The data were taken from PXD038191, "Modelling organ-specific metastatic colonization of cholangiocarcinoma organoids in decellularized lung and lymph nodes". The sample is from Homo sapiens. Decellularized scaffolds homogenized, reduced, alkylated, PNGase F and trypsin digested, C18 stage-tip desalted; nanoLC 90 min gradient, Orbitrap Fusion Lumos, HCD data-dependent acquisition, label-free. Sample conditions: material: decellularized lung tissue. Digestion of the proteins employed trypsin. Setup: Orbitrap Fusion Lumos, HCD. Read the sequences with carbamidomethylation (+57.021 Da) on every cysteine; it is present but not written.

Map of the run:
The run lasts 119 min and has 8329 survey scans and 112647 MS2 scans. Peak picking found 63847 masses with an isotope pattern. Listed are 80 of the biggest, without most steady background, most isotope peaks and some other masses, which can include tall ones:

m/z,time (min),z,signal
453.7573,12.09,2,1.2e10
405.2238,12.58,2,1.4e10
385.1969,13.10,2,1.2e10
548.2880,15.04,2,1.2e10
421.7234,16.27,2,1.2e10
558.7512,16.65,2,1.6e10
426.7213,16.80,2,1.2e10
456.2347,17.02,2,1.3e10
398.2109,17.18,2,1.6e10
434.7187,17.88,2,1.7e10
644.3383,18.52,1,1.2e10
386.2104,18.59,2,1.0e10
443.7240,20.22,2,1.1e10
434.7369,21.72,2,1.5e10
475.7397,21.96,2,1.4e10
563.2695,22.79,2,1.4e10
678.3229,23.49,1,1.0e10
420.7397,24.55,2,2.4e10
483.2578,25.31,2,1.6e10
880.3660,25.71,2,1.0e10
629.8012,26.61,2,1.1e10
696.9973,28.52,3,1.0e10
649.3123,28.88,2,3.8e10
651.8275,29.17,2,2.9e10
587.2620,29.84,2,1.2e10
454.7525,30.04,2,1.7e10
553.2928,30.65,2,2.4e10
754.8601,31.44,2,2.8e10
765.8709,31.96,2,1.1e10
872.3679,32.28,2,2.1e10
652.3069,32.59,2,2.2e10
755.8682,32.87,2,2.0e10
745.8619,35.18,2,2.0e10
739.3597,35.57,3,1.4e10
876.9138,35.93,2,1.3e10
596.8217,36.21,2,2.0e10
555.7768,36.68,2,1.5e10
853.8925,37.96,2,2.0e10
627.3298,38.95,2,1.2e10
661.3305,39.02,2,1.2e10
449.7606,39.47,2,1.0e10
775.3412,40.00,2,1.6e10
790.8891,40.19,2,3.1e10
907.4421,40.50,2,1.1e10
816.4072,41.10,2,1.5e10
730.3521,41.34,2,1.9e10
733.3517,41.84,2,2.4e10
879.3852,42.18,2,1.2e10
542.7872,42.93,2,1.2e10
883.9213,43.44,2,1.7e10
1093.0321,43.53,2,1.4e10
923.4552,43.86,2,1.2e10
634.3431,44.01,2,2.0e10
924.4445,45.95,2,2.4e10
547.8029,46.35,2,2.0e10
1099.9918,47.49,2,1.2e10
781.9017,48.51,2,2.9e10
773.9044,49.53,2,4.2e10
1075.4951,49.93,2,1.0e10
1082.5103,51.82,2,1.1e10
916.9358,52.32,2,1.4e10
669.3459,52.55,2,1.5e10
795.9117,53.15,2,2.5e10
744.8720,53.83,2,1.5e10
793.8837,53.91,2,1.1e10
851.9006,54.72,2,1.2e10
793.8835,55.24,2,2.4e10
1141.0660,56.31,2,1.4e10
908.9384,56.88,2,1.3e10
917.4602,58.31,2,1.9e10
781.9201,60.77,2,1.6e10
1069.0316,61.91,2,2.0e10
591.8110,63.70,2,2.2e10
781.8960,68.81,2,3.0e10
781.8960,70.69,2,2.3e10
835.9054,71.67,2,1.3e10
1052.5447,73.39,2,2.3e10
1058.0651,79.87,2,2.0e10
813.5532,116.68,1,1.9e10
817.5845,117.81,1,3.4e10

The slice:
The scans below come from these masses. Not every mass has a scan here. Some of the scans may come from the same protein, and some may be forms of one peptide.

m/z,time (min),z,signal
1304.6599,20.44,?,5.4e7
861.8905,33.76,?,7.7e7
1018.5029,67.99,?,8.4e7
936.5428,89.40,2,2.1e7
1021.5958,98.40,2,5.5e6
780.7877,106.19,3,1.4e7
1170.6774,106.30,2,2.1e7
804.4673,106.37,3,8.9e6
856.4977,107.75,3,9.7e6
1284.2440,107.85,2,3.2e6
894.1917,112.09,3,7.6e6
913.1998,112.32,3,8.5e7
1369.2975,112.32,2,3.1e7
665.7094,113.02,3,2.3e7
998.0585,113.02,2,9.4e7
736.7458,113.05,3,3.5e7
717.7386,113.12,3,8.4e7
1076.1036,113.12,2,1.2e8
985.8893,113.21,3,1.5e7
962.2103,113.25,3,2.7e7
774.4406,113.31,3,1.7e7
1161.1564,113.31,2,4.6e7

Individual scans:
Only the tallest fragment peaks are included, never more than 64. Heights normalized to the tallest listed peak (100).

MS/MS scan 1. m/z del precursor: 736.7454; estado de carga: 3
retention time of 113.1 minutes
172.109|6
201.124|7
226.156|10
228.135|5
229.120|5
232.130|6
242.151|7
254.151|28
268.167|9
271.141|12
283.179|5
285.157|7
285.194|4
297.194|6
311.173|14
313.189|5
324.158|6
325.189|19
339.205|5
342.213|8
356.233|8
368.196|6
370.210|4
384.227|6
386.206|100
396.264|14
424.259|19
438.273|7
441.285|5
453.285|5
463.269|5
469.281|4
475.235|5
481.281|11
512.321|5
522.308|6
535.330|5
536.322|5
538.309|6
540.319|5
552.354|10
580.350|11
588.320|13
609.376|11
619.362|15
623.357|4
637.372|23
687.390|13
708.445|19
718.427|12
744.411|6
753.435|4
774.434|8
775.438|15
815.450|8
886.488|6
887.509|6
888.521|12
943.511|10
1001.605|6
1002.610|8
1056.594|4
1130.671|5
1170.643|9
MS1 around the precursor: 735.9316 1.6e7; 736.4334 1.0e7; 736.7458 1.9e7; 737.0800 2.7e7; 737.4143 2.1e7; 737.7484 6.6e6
Potential peptides:
  AAQFGLVGAAGLGGLGVGGLGVPGVGG - 90%
Protein: Elastin (ELN, P15502)
Labelled peaks: int(VGA) = 228.135, y(3) = 232.130, int(AGL) = 242.151, int(GVP) = 254.151, b(3) = 271.141, int(GLGG) = 285.157, int(GVPG) = 311.173, int(AAGL) = 313.189, y(5) = 386.206, b(5) = 475.235, b(6) = 588.320, b(7) = 687.390, b(8) = 744.411, b(9) = 815.450, b(10) = 886.488, b(11) = 943.511, b(12) = 1056.594, b(14) = 1170.643

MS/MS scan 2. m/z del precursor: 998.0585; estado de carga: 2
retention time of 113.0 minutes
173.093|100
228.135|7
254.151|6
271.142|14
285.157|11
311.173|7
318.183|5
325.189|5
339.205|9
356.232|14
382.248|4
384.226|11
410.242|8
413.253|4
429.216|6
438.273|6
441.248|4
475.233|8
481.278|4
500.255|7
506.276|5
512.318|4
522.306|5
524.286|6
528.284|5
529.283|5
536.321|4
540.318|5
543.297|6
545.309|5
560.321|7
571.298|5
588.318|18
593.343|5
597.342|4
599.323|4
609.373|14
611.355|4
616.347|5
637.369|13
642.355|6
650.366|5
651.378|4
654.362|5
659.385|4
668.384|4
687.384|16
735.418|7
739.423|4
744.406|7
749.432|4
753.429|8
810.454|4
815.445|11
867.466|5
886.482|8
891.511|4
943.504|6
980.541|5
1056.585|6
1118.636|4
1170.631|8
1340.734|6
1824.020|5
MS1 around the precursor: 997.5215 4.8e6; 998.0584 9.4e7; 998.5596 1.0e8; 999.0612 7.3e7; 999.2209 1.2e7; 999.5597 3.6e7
Against scan 1, this peptide measures about 213.11 Da lighter. Shared peaks include that scan's b(6), b(7), b(8), b(9), b(10), b(11), b(12) and b(14). Moved by the same mass: scan 1's y(5) to 173.093 (y(2) here).
Potential peptides:
  AAQFGLVGAAGLGGLGVGGLGVPG - 99%
Protein: Elastin (ELN, P15502)
Labelled peaks: y(2) = 173.093, int(VGA) = 228.135, y(3)-H2O = 254.151, b(3) = 271.142, int(GLGG) = 285.157, y(4)-H2O = 311.173, int(FGL) = 318.183, b(5) = 475.233, a(6) = 560.321, b(6) = 588.318, b(7) = 687.384, b(8) = 744.406, b(9) = 815.445, b(10) = 886.482, b(11) = 943.504, b(12) = 1056.585, b(14) = 1170.631, b(16) = 1340.734

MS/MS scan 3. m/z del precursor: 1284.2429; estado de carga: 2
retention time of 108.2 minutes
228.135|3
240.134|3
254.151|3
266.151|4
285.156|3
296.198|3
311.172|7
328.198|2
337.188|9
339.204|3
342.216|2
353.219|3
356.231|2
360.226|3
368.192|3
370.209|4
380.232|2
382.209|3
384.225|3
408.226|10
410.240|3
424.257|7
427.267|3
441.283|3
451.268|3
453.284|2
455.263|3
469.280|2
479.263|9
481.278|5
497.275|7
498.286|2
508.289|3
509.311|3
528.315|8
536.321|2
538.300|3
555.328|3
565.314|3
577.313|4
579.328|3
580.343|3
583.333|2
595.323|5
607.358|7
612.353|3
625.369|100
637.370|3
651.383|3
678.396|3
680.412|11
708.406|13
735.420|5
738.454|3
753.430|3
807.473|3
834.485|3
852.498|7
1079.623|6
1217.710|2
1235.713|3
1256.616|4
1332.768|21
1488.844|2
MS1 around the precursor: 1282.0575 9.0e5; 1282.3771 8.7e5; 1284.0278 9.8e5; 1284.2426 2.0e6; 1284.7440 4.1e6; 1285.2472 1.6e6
Potential peptides:
  VGAAGLGGLGVGGLGVPGVGGLGGIPPAAAAK - 90%
Protein: Elastin (ELN, P15502)
Labelled peaks: b(3) = 228.135, int(PAA) = 240.134, int(GVP) = 254.151, int(PPA) = 266.151, int(GLGG) = 285.156, int(GVPG) = 311.172, int(PPAA) = 337.188, y(4)-H2O = 342.216, int(VPGV) = 353.219, y(4) = 360.226, int(PGVGG) = 368.192, int(PAAAA) = 382.209, int(PPAAA) = 408.226, a(6) = 441.283, b(6)-H2O = 451.268, b(6) = 469.280, int(PPAAAA) = 479.263, int(PGVGGL) = 481.278, b(7)-H2O = 508.289, y(6) = 528.315, b(8)-H2O = 565.314, y(7) = 625.369, b(9)-H2O = 678.396, b(10)-H2O = 735.420, y(8) = 738.454, b(10) = 753.430, b(11)-H2O = 834.485, b(11) = 852.498, b(14) = 1079.623, b(16)-H2O = 1217.710, b(16) = 1235.713, b(17) = 1332.768, b(19) = 1488.844

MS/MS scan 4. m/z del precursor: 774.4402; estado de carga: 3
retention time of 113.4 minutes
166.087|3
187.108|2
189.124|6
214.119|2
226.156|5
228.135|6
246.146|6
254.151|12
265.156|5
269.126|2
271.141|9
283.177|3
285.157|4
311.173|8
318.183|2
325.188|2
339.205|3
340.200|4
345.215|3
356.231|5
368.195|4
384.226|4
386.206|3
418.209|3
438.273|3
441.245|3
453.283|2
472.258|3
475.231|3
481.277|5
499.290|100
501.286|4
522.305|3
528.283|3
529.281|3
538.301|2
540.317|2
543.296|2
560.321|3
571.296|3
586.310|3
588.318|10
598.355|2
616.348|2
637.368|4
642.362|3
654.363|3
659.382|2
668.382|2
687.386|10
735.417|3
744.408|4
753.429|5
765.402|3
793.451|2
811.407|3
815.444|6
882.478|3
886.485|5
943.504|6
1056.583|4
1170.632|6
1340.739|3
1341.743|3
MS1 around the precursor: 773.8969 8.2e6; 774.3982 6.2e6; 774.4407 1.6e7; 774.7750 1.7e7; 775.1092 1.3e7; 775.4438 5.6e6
Against scan 1, this peptide measures about 113.08 Da heavier. Shared peaks include that scan's b(6), b(7), b(8), b(9), b(10), b(11), b(12) and b(14). Moved by the same mass: scan 1's y(3) to 345.215 (y(4) here), y(5) to 499.290 (y(6) here).
Potential peptides:
  AAQFGLVGAAGLGGLGVGGLGVPGVGGL - 99%
Protein: Elastin (ELN, P15502)
Labelled peaks: y(2) = 189.124, int(GVG) = 214.119, y(3)-H2O = 228.135, y(3) = 246.146, int(GVP) = 254.151, b(3) = 271.141, int(GLGG) = 285.157, int(GVPG) = 311.173, int(FGL) = 318.183, y(4) = 345.215, int(PGVGG) = 368.195, b(4) = 418.209, b(5) = 475.231, y(6) = 499.290, a(6) = 560.321, b(6) = 588.318, y(7) = 598.355, b(7) = 687.386, b(8) = 744.408, b(9) = 815.444, b(10) = 886.485, b(11) = 943.504, b(12) = 1056.583, b(14) = 1170.632, b(16) = 1340.739, b(16)+i = 1341.743

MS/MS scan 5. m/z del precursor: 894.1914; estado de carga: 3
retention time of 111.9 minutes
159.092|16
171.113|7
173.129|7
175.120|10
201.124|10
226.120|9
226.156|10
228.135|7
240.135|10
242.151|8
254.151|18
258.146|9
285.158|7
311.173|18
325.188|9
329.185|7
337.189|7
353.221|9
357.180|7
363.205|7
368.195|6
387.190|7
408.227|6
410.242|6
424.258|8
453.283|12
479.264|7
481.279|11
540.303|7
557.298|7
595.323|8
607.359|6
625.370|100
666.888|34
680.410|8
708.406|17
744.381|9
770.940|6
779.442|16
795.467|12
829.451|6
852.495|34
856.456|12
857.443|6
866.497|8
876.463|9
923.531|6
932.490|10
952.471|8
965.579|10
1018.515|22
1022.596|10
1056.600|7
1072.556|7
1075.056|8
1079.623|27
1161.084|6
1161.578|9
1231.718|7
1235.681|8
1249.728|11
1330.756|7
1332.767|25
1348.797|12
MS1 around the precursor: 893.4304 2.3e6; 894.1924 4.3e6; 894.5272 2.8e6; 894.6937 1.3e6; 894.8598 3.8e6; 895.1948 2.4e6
Compared with scan 3, this peptide measures about 113.08 Da heavier. The peaks in common include scan 3's y(7). Shifted by that mass: that scan's b(11) to 965.579 (b(12) here), b(16) to 1348.797 (b(17) here).
Potential peptides:
  LVGAAGLGGLGVGGLGVPGVGGLGGIPPAAAAK - 90%
Protein: Elastin (ELN, P15502)
Labelled peaks: int(GL) = 171.113, y(2)-NH3 = 201.124, int(VGA) = 228.135, int(PAA) = 240.135, int(AGL) = 242.151, int(GVP) = 254.151, int(GLGG) = 285.158, int(GVPG) = 311.173, int(GGIP) = 325.188, int(PPAA) = 337.189, int(VPGV) = 353.221, int(PGVGG) = 368.195, int(PPAAA) = 408.227, int(PPAAAA) = 479.264, int(PGVGGL) = 481.279, y(7) = 625.370, y(16)^2 = 666.888, y(9) = 795.467, y(10) = 852.495, b(12) = 965.579, b(13) = 1022.596, b(14) = 1079.623, b(16)-H2O = 1231.718, b(16) = 1249.728, y(16) = 1332.767, b(17) = 1348.797

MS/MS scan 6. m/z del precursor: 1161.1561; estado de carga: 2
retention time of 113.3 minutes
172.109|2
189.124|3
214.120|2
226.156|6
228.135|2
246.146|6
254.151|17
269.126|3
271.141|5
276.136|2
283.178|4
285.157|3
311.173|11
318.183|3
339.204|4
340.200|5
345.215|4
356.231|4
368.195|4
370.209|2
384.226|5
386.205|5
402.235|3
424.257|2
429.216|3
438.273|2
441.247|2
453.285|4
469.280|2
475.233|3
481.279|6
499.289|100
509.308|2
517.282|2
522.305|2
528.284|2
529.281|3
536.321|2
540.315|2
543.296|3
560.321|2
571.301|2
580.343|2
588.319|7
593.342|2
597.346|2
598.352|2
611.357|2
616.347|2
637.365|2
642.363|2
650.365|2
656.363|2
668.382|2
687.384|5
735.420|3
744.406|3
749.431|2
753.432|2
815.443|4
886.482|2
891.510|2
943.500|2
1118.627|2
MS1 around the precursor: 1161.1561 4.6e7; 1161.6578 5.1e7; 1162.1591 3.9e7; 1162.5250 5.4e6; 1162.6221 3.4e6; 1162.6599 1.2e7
The same neutral mass as scan 4, in a different charge state and at about the same time. Shared peaks include that scan's b(9), b(10), b(11), y(2), y(3), y(4), y(6) and y(7).
Potential peptides:
  AAQFGLVGAAGLGGLGVGGLGVPGVGGL - 99%
Protein: Elastin (ELN, P15502)
Labelled peaks: y(2) = 189.124, int(GVG) = 214.120, y(3)-H2O = 228.135, y(3) = 246.146, int(GVP) = 254.151, b(3) = 271.141, int(QF) = 276.136, int(GLGG) = 285.157, int(GVPG) = 311.173, int(FGL) = 318.183, y(4) = 345.215, int(PGVGG) = 368.195, y(5) = 402.235, b(5) = 475.233, y(6) = 499.289, a(6) = 560.321, b(6) = 588.319, y(7) = 598.352, b(7) = 687.384, b(8) = 744.406, b(9) = 815.443, b(10) = 886.482, b(11) = 943.500

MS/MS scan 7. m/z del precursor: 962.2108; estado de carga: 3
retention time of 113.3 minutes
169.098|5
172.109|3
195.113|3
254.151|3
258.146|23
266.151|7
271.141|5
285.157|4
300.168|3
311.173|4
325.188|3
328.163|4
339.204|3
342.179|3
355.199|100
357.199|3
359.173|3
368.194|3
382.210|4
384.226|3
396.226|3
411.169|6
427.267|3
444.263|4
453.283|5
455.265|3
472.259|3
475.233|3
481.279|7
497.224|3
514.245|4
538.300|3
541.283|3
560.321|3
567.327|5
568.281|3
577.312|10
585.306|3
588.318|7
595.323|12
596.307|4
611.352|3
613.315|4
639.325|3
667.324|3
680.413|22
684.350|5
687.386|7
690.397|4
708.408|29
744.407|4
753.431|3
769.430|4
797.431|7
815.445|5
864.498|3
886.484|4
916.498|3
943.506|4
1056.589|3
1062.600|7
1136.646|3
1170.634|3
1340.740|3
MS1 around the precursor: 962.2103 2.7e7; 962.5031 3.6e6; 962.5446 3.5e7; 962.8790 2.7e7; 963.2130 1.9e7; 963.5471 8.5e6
Against scan 4, the neutral mass is about 563.31 Da heavier. The peaks in common include that scan's b(7), b(8), b(9), b(10), b(11), b(12), b(14) and b(16). Moved by the same mass: that scan's y(6) to 1062.600 (y(13) here).
Potential peptides:
  AAQFGLVGAAGLGGLGVGGLGVPGVGGLGGIPPAA - 90%
Protein: Elastin (ELN, P15502)
Labelled peaks: int(PA) = 169.098, int(PP) = 195.113, int(GVP) = 254.151, y(3) = 258.146, int(PPA) = 266.151, b(3) = 271.141, int(GLGG) = 285.157, int(GVPG) = 311.173, int(GGIP) = 325.188, y(4) = 355.199, int(PGVGG) = 368.194, b(5) = 475.233, int(PGVGGL) = 481.279, a(6) = 560.321, b(6) = 588.318, b(7) = 687.386, b(8) = 744.407, b(9)-H2O = 797.431, b(9) = 815.445, b(10) = 886.484, b(11) = 943.506, b(12) = 1056.589, y(13) = 1062.600, b(14) = 1170.634, b(16) = 1340.740

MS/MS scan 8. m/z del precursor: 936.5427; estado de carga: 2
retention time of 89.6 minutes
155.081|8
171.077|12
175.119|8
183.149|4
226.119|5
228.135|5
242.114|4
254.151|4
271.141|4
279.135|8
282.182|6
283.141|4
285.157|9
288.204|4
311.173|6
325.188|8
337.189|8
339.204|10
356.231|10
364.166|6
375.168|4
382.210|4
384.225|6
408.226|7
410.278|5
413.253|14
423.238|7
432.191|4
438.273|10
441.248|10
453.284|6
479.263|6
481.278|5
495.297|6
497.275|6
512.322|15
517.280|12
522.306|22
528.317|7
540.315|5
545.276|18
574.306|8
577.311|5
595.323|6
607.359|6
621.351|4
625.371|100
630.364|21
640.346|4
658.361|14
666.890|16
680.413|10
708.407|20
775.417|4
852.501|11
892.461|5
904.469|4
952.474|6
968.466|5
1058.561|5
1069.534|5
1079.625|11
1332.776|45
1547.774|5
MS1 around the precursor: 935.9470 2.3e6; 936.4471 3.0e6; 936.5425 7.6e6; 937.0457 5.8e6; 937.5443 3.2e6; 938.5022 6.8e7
Relative to scan 3, the neutral mass is about 695.40 Da lighter. Recurring here: that scan's y(6) and y(7). Moved by the same mass: that scan's b(14) to 384.225 (b(5) here), b(16) to 540.315 (b(7) here).
Potential peptides:
  GVGGLGVPGVGGLGGIPPAAAAK - 90%
Protein: Elastin (ELN, P15502)
Labelled peaks: int(PG) = 155.081, int(GGL) = 228.135, int(GVP) = 254.151, b(4) = 271.141, int(GGLG) = 285.157, int(GVPG) = 311.173, int(GGIP) = 325.188, int(PPAA) = 337.189, a(5) = 356.231, int(PAAAA) = 382.210, b(5) = 384.225, int(PPAAA) = 408.226, a(6) = 413.253, b(6)-H2O = 423.238, b(6) = 441.248, int(PPAAAA) = 479.263, int(PGVGGL) = 481.278, a(7) = 512.322, b(7)-H2O = 522.306, y(6) = 528.317, b(7) = 540.315, y(7) = 625.371, y(16)^2 = 666.890, y(10) = 852.501, y(13) = 1079.625, y(16) = 1332.776

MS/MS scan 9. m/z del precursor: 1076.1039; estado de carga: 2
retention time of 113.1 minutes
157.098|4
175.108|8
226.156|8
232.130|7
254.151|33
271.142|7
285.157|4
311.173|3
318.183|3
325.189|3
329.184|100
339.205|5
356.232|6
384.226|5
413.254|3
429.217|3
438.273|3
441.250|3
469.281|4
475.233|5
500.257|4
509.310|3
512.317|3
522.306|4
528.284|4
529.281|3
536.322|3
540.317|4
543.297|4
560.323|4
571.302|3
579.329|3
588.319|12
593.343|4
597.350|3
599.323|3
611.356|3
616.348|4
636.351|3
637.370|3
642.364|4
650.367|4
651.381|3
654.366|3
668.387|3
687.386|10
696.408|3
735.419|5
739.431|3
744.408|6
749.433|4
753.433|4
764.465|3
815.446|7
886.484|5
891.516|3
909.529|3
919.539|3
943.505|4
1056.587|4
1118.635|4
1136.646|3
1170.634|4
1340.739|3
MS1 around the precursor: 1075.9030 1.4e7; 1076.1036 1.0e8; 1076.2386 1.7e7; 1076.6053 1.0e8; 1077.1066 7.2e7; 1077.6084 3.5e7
Relative to scan 1, the neutral mass is about 57.02 Da lighter. Shared peaks include that scan's b(6), b(7), b(8), b(9), b(10), b(11), b(12) and b(14). Moved by the same mass: scan 1's y(3) to 175.108 (y(2) here), y(5) to 329.184 (y(4) here).
Potential peptides:
  AAQFGLVGAAGLGGLGVGGLGVPGVG - 99%
Protein: Elastin (ELN, P15502)
Labelled peaks: y(2)-H2O = 157.098, y(2) = 175.108, y(3) = 232.130, int(GVP) = 254.151, b(3) = 271.142, int(GLGG) = 285.157, y(4)-H2O = 311.173, int(FGL) = 318.183, y(4) = 329.184, b(5) = 475.233, a(6) = 560.323, b(6) = 588.319, b(7) = 687.386, b(8) = 744.408, b(9) = 815.446, b(10) = 886.484, b(11) = 943.505, b(12) = 1056.587, b(14) = 1170.634, b(16) = 1340.739

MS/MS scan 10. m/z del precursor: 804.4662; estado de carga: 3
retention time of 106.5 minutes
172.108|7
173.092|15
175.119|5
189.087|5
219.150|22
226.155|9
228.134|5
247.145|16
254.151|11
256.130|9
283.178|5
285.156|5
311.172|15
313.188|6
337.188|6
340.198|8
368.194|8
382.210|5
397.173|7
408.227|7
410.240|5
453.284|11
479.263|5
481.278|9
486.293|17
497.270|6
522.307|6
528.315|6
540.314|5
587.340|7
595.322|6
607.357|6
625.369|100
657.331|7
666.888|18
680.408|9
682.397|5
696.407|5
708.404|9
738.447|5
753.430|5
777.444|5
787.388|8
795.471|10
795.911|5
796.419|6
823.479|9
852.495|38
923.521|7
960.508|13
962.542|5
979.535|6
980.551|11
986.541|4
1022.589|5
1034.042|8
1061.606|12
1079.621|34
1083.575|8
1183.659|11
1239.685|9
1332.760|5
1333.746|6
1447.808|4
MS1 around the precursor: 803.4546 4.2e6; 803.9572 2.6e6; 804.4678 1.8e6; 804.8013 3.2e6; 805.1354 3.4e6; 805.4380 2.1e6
Relative to scan 3, this peptide measures about 156.09 Da lighter. Recurring here: scan 3's y(6), y(7) and y(8). Moved by the same mass: that scan's b(6) to 313.188 (b(4) here), b(11) to 696.407 (b(9) here), b(14) to 923.521 (b(12) here), b(16) to 1079.621 (b(14) here), b(19) to 1332.760 (b(17) here).
Potential peptides:
  AAGLGGLGVGGLGVPGVGGLGGIPPAAAAK - 90%
Protein: Elastin (ELN, P15502)
Labelled peaks: a(3) = 172.108, int(GLG) = 228.134, int(GVP) = 254.151, int(GLGG) = 285.156, int(GVPG) = 311.172, b(4) = 313.188, int(PPAA) = 337.188, int(PGVGG) = 368.194, int(PAAAA) = 382.210, int(PPAAA) = 408.227, int(PPAAAA) = 479.263, int(PGVGGL) = 481.278, b(7)-H2O = 522.307, y(6) = 528.315, b(7) = 540.314, y(7) = 625.369, y(16)^2 = 666.888, b(9) = 696.407, y(8) = 738.447, b(10) = 753.430, y(9) = 795.471, y(10) = 852.495, b(12) = 923.521, b(13)-H2O = 962.542, b(13) = 980.551, y(12) = 1022.589, b(14)-H2O = 1061.606, b(14) = 1079.621, b(17) = 1332.760

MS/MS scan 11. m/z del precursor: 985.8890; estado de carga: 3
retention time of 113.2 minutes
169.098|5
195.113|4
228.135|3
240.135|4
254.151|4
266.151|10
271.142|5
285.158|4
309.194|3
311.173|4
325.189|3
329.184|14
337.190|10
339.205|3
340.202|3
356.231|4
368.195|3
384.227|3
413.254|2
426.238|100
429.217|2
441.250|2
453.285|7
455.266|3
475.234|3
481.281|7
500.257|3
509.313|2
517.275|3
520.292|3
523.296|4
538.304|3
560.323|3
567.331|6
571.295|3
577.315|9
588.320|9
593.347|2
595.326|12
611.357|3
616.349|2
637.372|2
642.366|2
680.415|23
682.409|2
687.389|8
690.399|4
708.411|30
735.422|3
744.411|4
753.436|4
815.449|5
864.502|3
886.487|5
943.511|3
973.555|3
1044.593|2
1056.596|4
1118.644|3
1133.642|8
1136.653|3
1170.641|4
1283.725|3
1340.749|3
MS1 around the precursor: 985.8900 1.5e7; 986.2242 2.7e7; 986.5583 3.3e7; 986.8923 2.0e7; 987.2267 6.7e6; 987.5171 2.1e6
Against scan 7, this peptide measures about 71.03 Da heavier. The two peak together, so the shorter may have broken off the longer in the ion source. Recurring here: scan 7's b(7), b(8), b(9), b(10), b(11), b(12), b(14) and b(16). Moved by the same mass: that scan's y(3) to 329.184 (y(4) here), y(4) to 426.238 (y(5) here), y(13) to 1133.642 (y(14) here).
Potential peptides:
  AAQFGLVGAAGLGGLGVGGLGVPGVGGLGGIPPAAA - 90%
Protein: Elastin (ELN, P15502)
Labelled peaks: int(PA) = 169.098, int(PP) = 195.113, int(VGA) = 228.135, int(PAA) = 240.135, int(GVP) = 254.151, int(PPA) = 266.151, b(3) = 271.142, int(GLGG) = 285.158, y(4)-H2O = 311.173, int(GGIP) = 325.189, y(4) = 329.184, int(PPAA) = 337.190, int(PGVGG) = 368.195, y(5) = 426.238, b(5) = 475.234, int(PGVGGL) = 481.281, a(6) = 560.323, b(6)-NH3 = 571.295, b(6) = 588.320, b(7) = 687.389, b(8) = 744.411, b(9) = 815.449, b(10) = 886.487, b(11) = 943.511, b(12) = 1056.596, y(14) = 1133.642, b(14) = 1170.641, b(15) = 1283.725, b(16) = 1340.749

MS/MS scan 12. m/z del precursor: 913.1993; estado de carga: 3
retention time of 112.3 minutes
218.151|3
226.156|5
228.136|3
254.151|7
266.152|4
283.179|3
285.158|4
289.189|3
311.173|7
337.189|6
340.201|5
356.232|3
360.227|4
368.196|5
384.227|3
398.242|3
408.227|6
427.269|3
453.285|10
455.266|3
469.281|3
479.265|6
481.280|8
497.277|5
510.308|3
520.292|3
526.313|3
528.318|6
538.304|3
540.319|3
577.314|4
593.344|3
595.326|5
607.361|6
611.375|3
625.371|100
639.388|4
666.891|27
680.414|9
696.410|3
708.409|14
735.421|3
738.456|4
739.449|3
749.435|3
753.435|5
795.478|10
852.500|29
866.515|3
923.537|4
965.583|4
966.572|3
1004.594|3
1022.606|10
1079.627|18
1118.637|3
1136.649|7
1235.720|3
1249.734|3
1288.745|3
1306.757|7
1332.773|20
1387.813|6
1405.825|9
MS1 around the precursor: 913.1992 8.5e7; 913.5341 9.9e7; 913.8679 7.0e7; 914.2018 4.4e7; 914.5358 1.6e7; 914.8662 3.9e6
Against scan 5, the neutral mass is about 57.02 Da heavier. Shared peaks include that scan's y(7), y(9), y(10), y(16) and y(16)^2. Moved by the same mass: that scan's b(12) to 1022.606 (b(13) here), b(13) to 1079.627 (b(14) here), b(14) to 1136.649 (b(15) here), b(16) to 1306.757 (b(17) here), b(17) to 1405.825 (b(18) here).
Potential peptides:
  GLVGAAGLGGLGVGGLGVPGVGGLGGIPPAAAAK - 99%
Protein: Elastin (ELN, P15502)
Labelled peaks: y(2) = 218.151, int(VGA) = 228.136, int(GVP) = 254.151, int(PPA) = 266.152, int(GLGG) = 285.158, y(3) = 289.189, int(GVPG) = 311.173, int(PPAA) = 337.189, y(4) = 360.227, int(PGVGG) = 368.196, b(5) = 398.242, int(PPAAA) = 408.227, b(6) = 469.281, int(PPAAAA) = 479.265, int(PGVGGL) = 481.280, y(6) = 528.318, y(13)^2 = 540.319, y(7) = 625.371, b(8) = 639.388, y(16)^2 = 666.891, b(9) = 696.410, b(10)-H2O = 735.421, y(8) = 738.456, b(10) = 753.435, y(9) = 795.478, y(10) = 852.500, b(11) = 866.515, b(12) = 923.537, y(11) = 965.583, b(13)-H2O = 1004.594, b(13) = 1022.606, b(14) = 1079.627, b(15)-H2O = 1118.637, b(15) = 1136.649, y(15) = 1235.720, b(16) = 1249.734, b(17)-H2O = 1288.745, b(17) = 1306.757, y(16) = 1332.773, b(18)-H2O = 1387.813, b(18) = 1405.825

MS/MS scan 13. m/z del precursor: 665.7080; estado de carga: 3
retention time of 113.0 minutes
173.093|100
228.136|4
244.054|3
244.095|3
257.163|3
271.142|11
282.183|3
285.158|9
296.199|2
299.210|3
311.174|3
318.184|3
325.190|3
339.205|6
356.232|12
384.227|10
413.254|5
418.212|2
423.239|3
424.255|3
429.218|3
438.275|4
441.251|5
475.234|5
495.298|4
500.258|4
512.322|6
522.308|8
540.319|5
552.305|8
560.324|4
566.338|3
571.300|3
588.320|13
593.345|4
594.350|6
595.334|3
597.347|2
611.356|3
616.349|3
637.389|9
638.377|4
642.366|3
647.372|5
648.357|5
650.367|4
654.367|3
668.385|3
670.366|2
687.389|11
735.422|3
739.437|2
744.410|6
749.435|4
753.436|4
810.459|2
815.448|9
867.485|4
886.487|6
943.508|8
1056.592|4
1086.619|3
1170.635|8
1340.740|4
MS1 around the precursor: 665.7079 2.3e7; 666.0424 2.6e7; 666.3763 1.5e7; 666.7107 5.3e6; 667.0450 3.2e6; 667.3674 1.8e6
The same neutral mass as scan 2, in a different charge state and at about the same time. The peaks in common include scan 2's b(8), b(9), b(10), b(11), b(12), b(14), b(16) and y(2).
Potential peptides:
  AAQFGLVGAAGLGGLGVGGLGVPG - 99%
Protein: Elastin (ELN, P15502)
Labelled peaks: y(2) = 173.093, int(VGA) = 228.136, b(3) = 271.142, int(GLGG) = 285.158, y(4)-H2O = 311.174, int(FGL) = 318.184, b(4) = 418.212, b(5) = 475.234, a(6) = 560.324, b(6) = 588.320, b(7)-NH3 = 670.366, b(7) = 687.389, b(8) = 744.410, b(9) = 815.448, b(10) = 886.487, b(11) = 943.508, b(12) = 1056.592, b(14) = 1170.635, b(16) = 1340.740

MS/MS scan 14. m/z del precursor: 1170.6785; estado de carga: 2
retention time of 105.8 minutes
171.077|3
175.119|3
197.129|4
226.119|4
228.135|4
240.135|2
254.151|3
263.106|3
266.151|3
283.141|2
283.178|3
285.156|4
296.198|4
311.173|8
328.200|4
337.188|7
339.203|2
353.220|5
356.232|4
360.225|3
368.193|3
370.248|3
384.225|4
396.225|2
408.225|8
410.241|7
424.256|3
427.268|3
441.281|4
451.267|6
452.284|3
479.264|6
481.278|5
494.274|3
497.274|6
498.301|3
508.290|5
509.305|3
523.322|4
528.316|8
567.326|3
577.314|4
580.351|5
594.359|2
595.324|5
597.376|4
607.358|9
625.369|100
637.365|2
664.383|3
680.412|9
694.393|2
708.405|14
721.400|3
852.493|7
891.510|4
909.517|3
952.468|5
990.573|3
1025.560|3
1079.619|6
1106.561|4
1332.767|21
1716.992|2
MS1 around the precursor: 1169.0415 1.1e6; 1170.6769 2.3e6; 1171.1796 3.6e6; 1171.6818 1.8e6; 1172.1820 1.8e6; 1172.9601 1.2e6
Relative to scan 10, the neutral mass is about 71.03 Da lighter. Recurring here: scan 10's y(6). Moved by the same mass: scan 10's b(9) to 625.369 (b(8) here), b(12) to 852.493 (b(11) here), b(13) to 909.517 (b(12) here).
Potential peptides:
  AGLGGLGVGGLGVPGVGGLGGIPPAAAAK - 90%
Protein: Elastin (ELN, P15502)
Labelled peaks: int(VP) = 197.129, int(GLG) = 228.135, int(PAA) = 240.135, int(GVP) = 254.151, int(PPA) = 266.151, int(GLGG) = 285.156, int(GVPG) = 311.173, int(PPAA) = 337.188, int(VPGV) = 353.220, y(4) = 360.225, int(PGVGG) = 368.193, int(PPAAA) = 408.225, b(6)-H2O = 451.267, int(PPAAAA) = 479.264, int(PGVGGL) = 481.278, b(7)-H2O = 508.290, y(6) = 528.316, a(8) = 597.376, b(8)-H2O = 607.358, b(8) = 625.369, b(9)-H2O = 664.383, b(10)-H2O = 721.400, b(11) = 852.493, b(12)-H2O = 891.510, b(12) = 909.517, b(13)-H2O = 990.573, y(13) = 1079.619, y(16) = 1332.767

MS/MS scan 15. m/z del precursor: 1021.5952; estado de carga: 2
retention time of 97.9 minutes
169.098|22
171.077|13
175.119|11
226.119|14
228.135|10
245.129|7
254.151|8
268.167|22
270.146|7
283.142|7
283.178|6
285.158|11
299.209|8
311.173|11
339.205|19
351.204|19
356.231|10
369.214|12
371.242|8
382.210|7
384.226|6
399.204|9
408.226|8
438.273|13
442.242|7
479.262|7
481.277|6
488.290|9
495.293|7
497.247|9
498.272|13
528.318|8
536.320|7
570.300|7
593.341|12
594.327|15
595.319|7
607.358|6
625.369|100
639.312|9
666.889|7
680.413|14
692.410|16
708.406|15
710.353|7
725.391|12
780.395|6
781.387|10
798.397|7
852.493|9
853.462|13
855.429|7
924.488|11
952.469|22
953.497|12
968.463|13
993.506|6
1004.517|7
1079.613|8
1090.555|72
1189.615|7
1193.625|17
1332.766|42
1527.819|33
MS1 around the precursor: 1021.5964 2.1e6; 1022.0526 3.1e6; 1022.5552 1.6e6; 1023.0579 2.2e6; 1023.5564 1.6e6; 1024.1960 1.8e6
Against scan 8, the neutral mass is about 170.11 Da heavier. The peaks in common include that scan's y(6), y(7), y(10), y(13), y(16) and y(16)^2.
Potential peptides:
  GLGVGGLGVPGVGGLGGIPPAAAAK - 90%
Protein: Elastin (ELN, P15502)
Labelled peaks: b(3) = 228.135, int(GVP) = 254.151, int(GIP) = 268.167, int(GGLG) = 285.158, int(GVPG) = 311.173, a(5) = 356.231, int(PAAAA) = 382.210, b(5) = 384.226, int(PPAAA) = 408.226, int(PPAAAA) = 479.262, int(PGVGGL) = 481.277, y(6) = 528.318, b(7)-H2O = 536.320, b(8)-H2O = 593.341, y(7) = 625.369, y(16)^2 = 666.889, b(9)-H2O = 692.410, y(10) = 852.493, y(13) = 1079.613, y(16) = 1332.766

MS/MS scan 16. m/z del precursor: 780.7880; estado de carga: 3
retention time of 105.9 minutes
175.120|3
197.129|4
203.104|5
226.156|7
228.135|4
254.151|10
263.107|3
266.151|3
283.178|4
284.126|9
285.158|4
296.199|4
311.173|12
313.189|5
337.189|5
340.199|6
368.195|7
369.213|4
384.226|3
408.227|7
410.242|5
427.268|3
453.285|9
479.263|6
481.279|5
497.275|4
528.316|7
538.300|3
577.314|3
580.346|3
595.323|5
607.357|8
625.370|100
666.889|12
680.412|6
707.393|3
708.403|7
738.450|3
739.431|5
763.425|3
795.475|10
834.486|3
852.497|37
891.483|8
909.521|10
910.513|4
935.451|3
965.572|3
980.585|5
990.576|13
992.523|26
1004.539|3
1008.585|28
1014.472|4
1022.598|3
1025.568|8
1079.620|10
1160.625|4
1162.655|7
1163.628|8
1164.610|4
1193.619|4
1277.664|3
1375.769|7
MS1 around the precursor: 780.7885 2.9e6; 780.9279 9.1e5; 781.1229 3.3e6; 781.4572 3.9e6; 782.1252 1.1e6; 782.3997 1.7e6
The same neutral mass as scan 14, at another charge and at about the same time. The peaks in common include scan 14's b(8), b(11), b(12), y(6) and y(13).
Potential peptides:
  AGLGGLGVGGLGVPGVGGLGGIPPAAAAK - 90%
Protein: Elastin (ELN, P15502)
Labelled peaks: int(VP) = 197.129, int(GLG) = 228.135, int(GVP) = 254.151, int(PPA) = 266.151, int(GLGG) = 285.158, int(GVPG) = 311.173, y(7)^2 = 313.189, int(PPAA) = 337.189, int(PGVGG) = 368.195, int(PPAAA) = 408.227, int(PPAAAA) = 479.263, int(PGVGGL) = 481.279, y(6) = 528.316, b(8)-H2O = 607.357, b(8) = 625.370, y(16)^2 = 666.889, y(8) = 738.450, y(9) = 795.475, b(11)-H2O = 834.486, b(11) = 852.497, b(12) = 909.521, y(11) = 965.572, a(13) = 980.585, b(13)-H2O = 990.576, b(13) = 1008.585, y(12) = 1022.598, y(13) = 1079.620, b(15) = 1162.655, b(18) = 1375.769

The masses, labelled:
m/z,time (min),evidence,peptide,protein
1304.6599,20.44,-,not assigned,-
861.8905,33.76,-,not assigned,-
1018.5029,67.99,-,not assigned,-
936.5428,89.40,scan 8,GVGGLGVPGVGGLGGIPPAAAAK,ELN
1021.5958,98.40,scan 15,GLGVGGLGVPGVGGLGGIPPAAAAK,ELN
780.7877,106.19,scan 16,AGLGGLGVGGLGVPGVGGLGGIPPAAAAK,ELN
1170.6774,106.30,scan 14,AGLGGLGVGGLGVPGVGGLGGIPPAAAAK,ELN
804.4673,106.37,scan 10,AAGLGGLGVGGLGVPGVGGLGGIPPAAAAK,ELN
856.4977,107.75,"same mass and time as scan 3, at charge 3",VGAAGLGGLGVGGLGVPGVGGLGGIPPAAAAK,ELN
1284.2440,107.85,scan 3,VGAAGLGGLGVGGLGVPGVGGLGGIPPAAAAK,ELN
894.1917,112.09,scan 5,LVGAAGLGGLGVGGLGVPGVGGLGGIPPAAAAK,ELN
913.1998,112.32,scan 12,GLVGAAGLGGLGVGGLGVPGVGGLGGIPPAAAAK,ELN
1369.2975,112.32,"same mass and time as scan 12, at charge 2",GLVGAAGLGGLGVGGLGVPGVGGLGGIPPAAAAK,ELN
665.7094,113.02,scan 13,AAQFGLVGAAGLGGLGVGGLGVPG,ELN
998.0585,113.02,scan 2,AAQFGLVGAAGLGGLGVGGLGVPG,ELN
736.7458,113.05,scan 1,AAQFGLVGAAGLGGLGVGGLGVPGVGG,ELN
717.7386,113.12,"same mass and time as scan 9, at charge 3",AAQFGLVGAAGLGGLGVGGLGVPGVG,ELN
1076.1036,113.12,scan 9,AAQFGLVGAAGLGGLGVGGLGVPGVG,ELN
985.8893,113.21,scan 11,AAQFGLVGAAGLGGLGVGGLGVPGVGGLGGIPPAAA,ELN
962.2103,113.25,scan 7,AAQFGLVGAAGLGGLGVGGLGVPGVGGLGGIPPAA,ELN
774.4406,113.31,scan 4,AAQFGLVGAAGLGGLGVGGLGVPGVGGL,ELN
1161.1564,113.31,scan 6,AAQFGLVGAAGLGGLGVGGLGVPGVGGL,ELN

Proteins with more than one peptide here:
- Scans 1, 2, 3, 4, 5, 6, 7, 8, 9, 10, 11, 12, 13, 14, 15 and 16: 13 peptides of Elastin (ELN, P15502). These scans cover residues 698-735 of its 786 residues.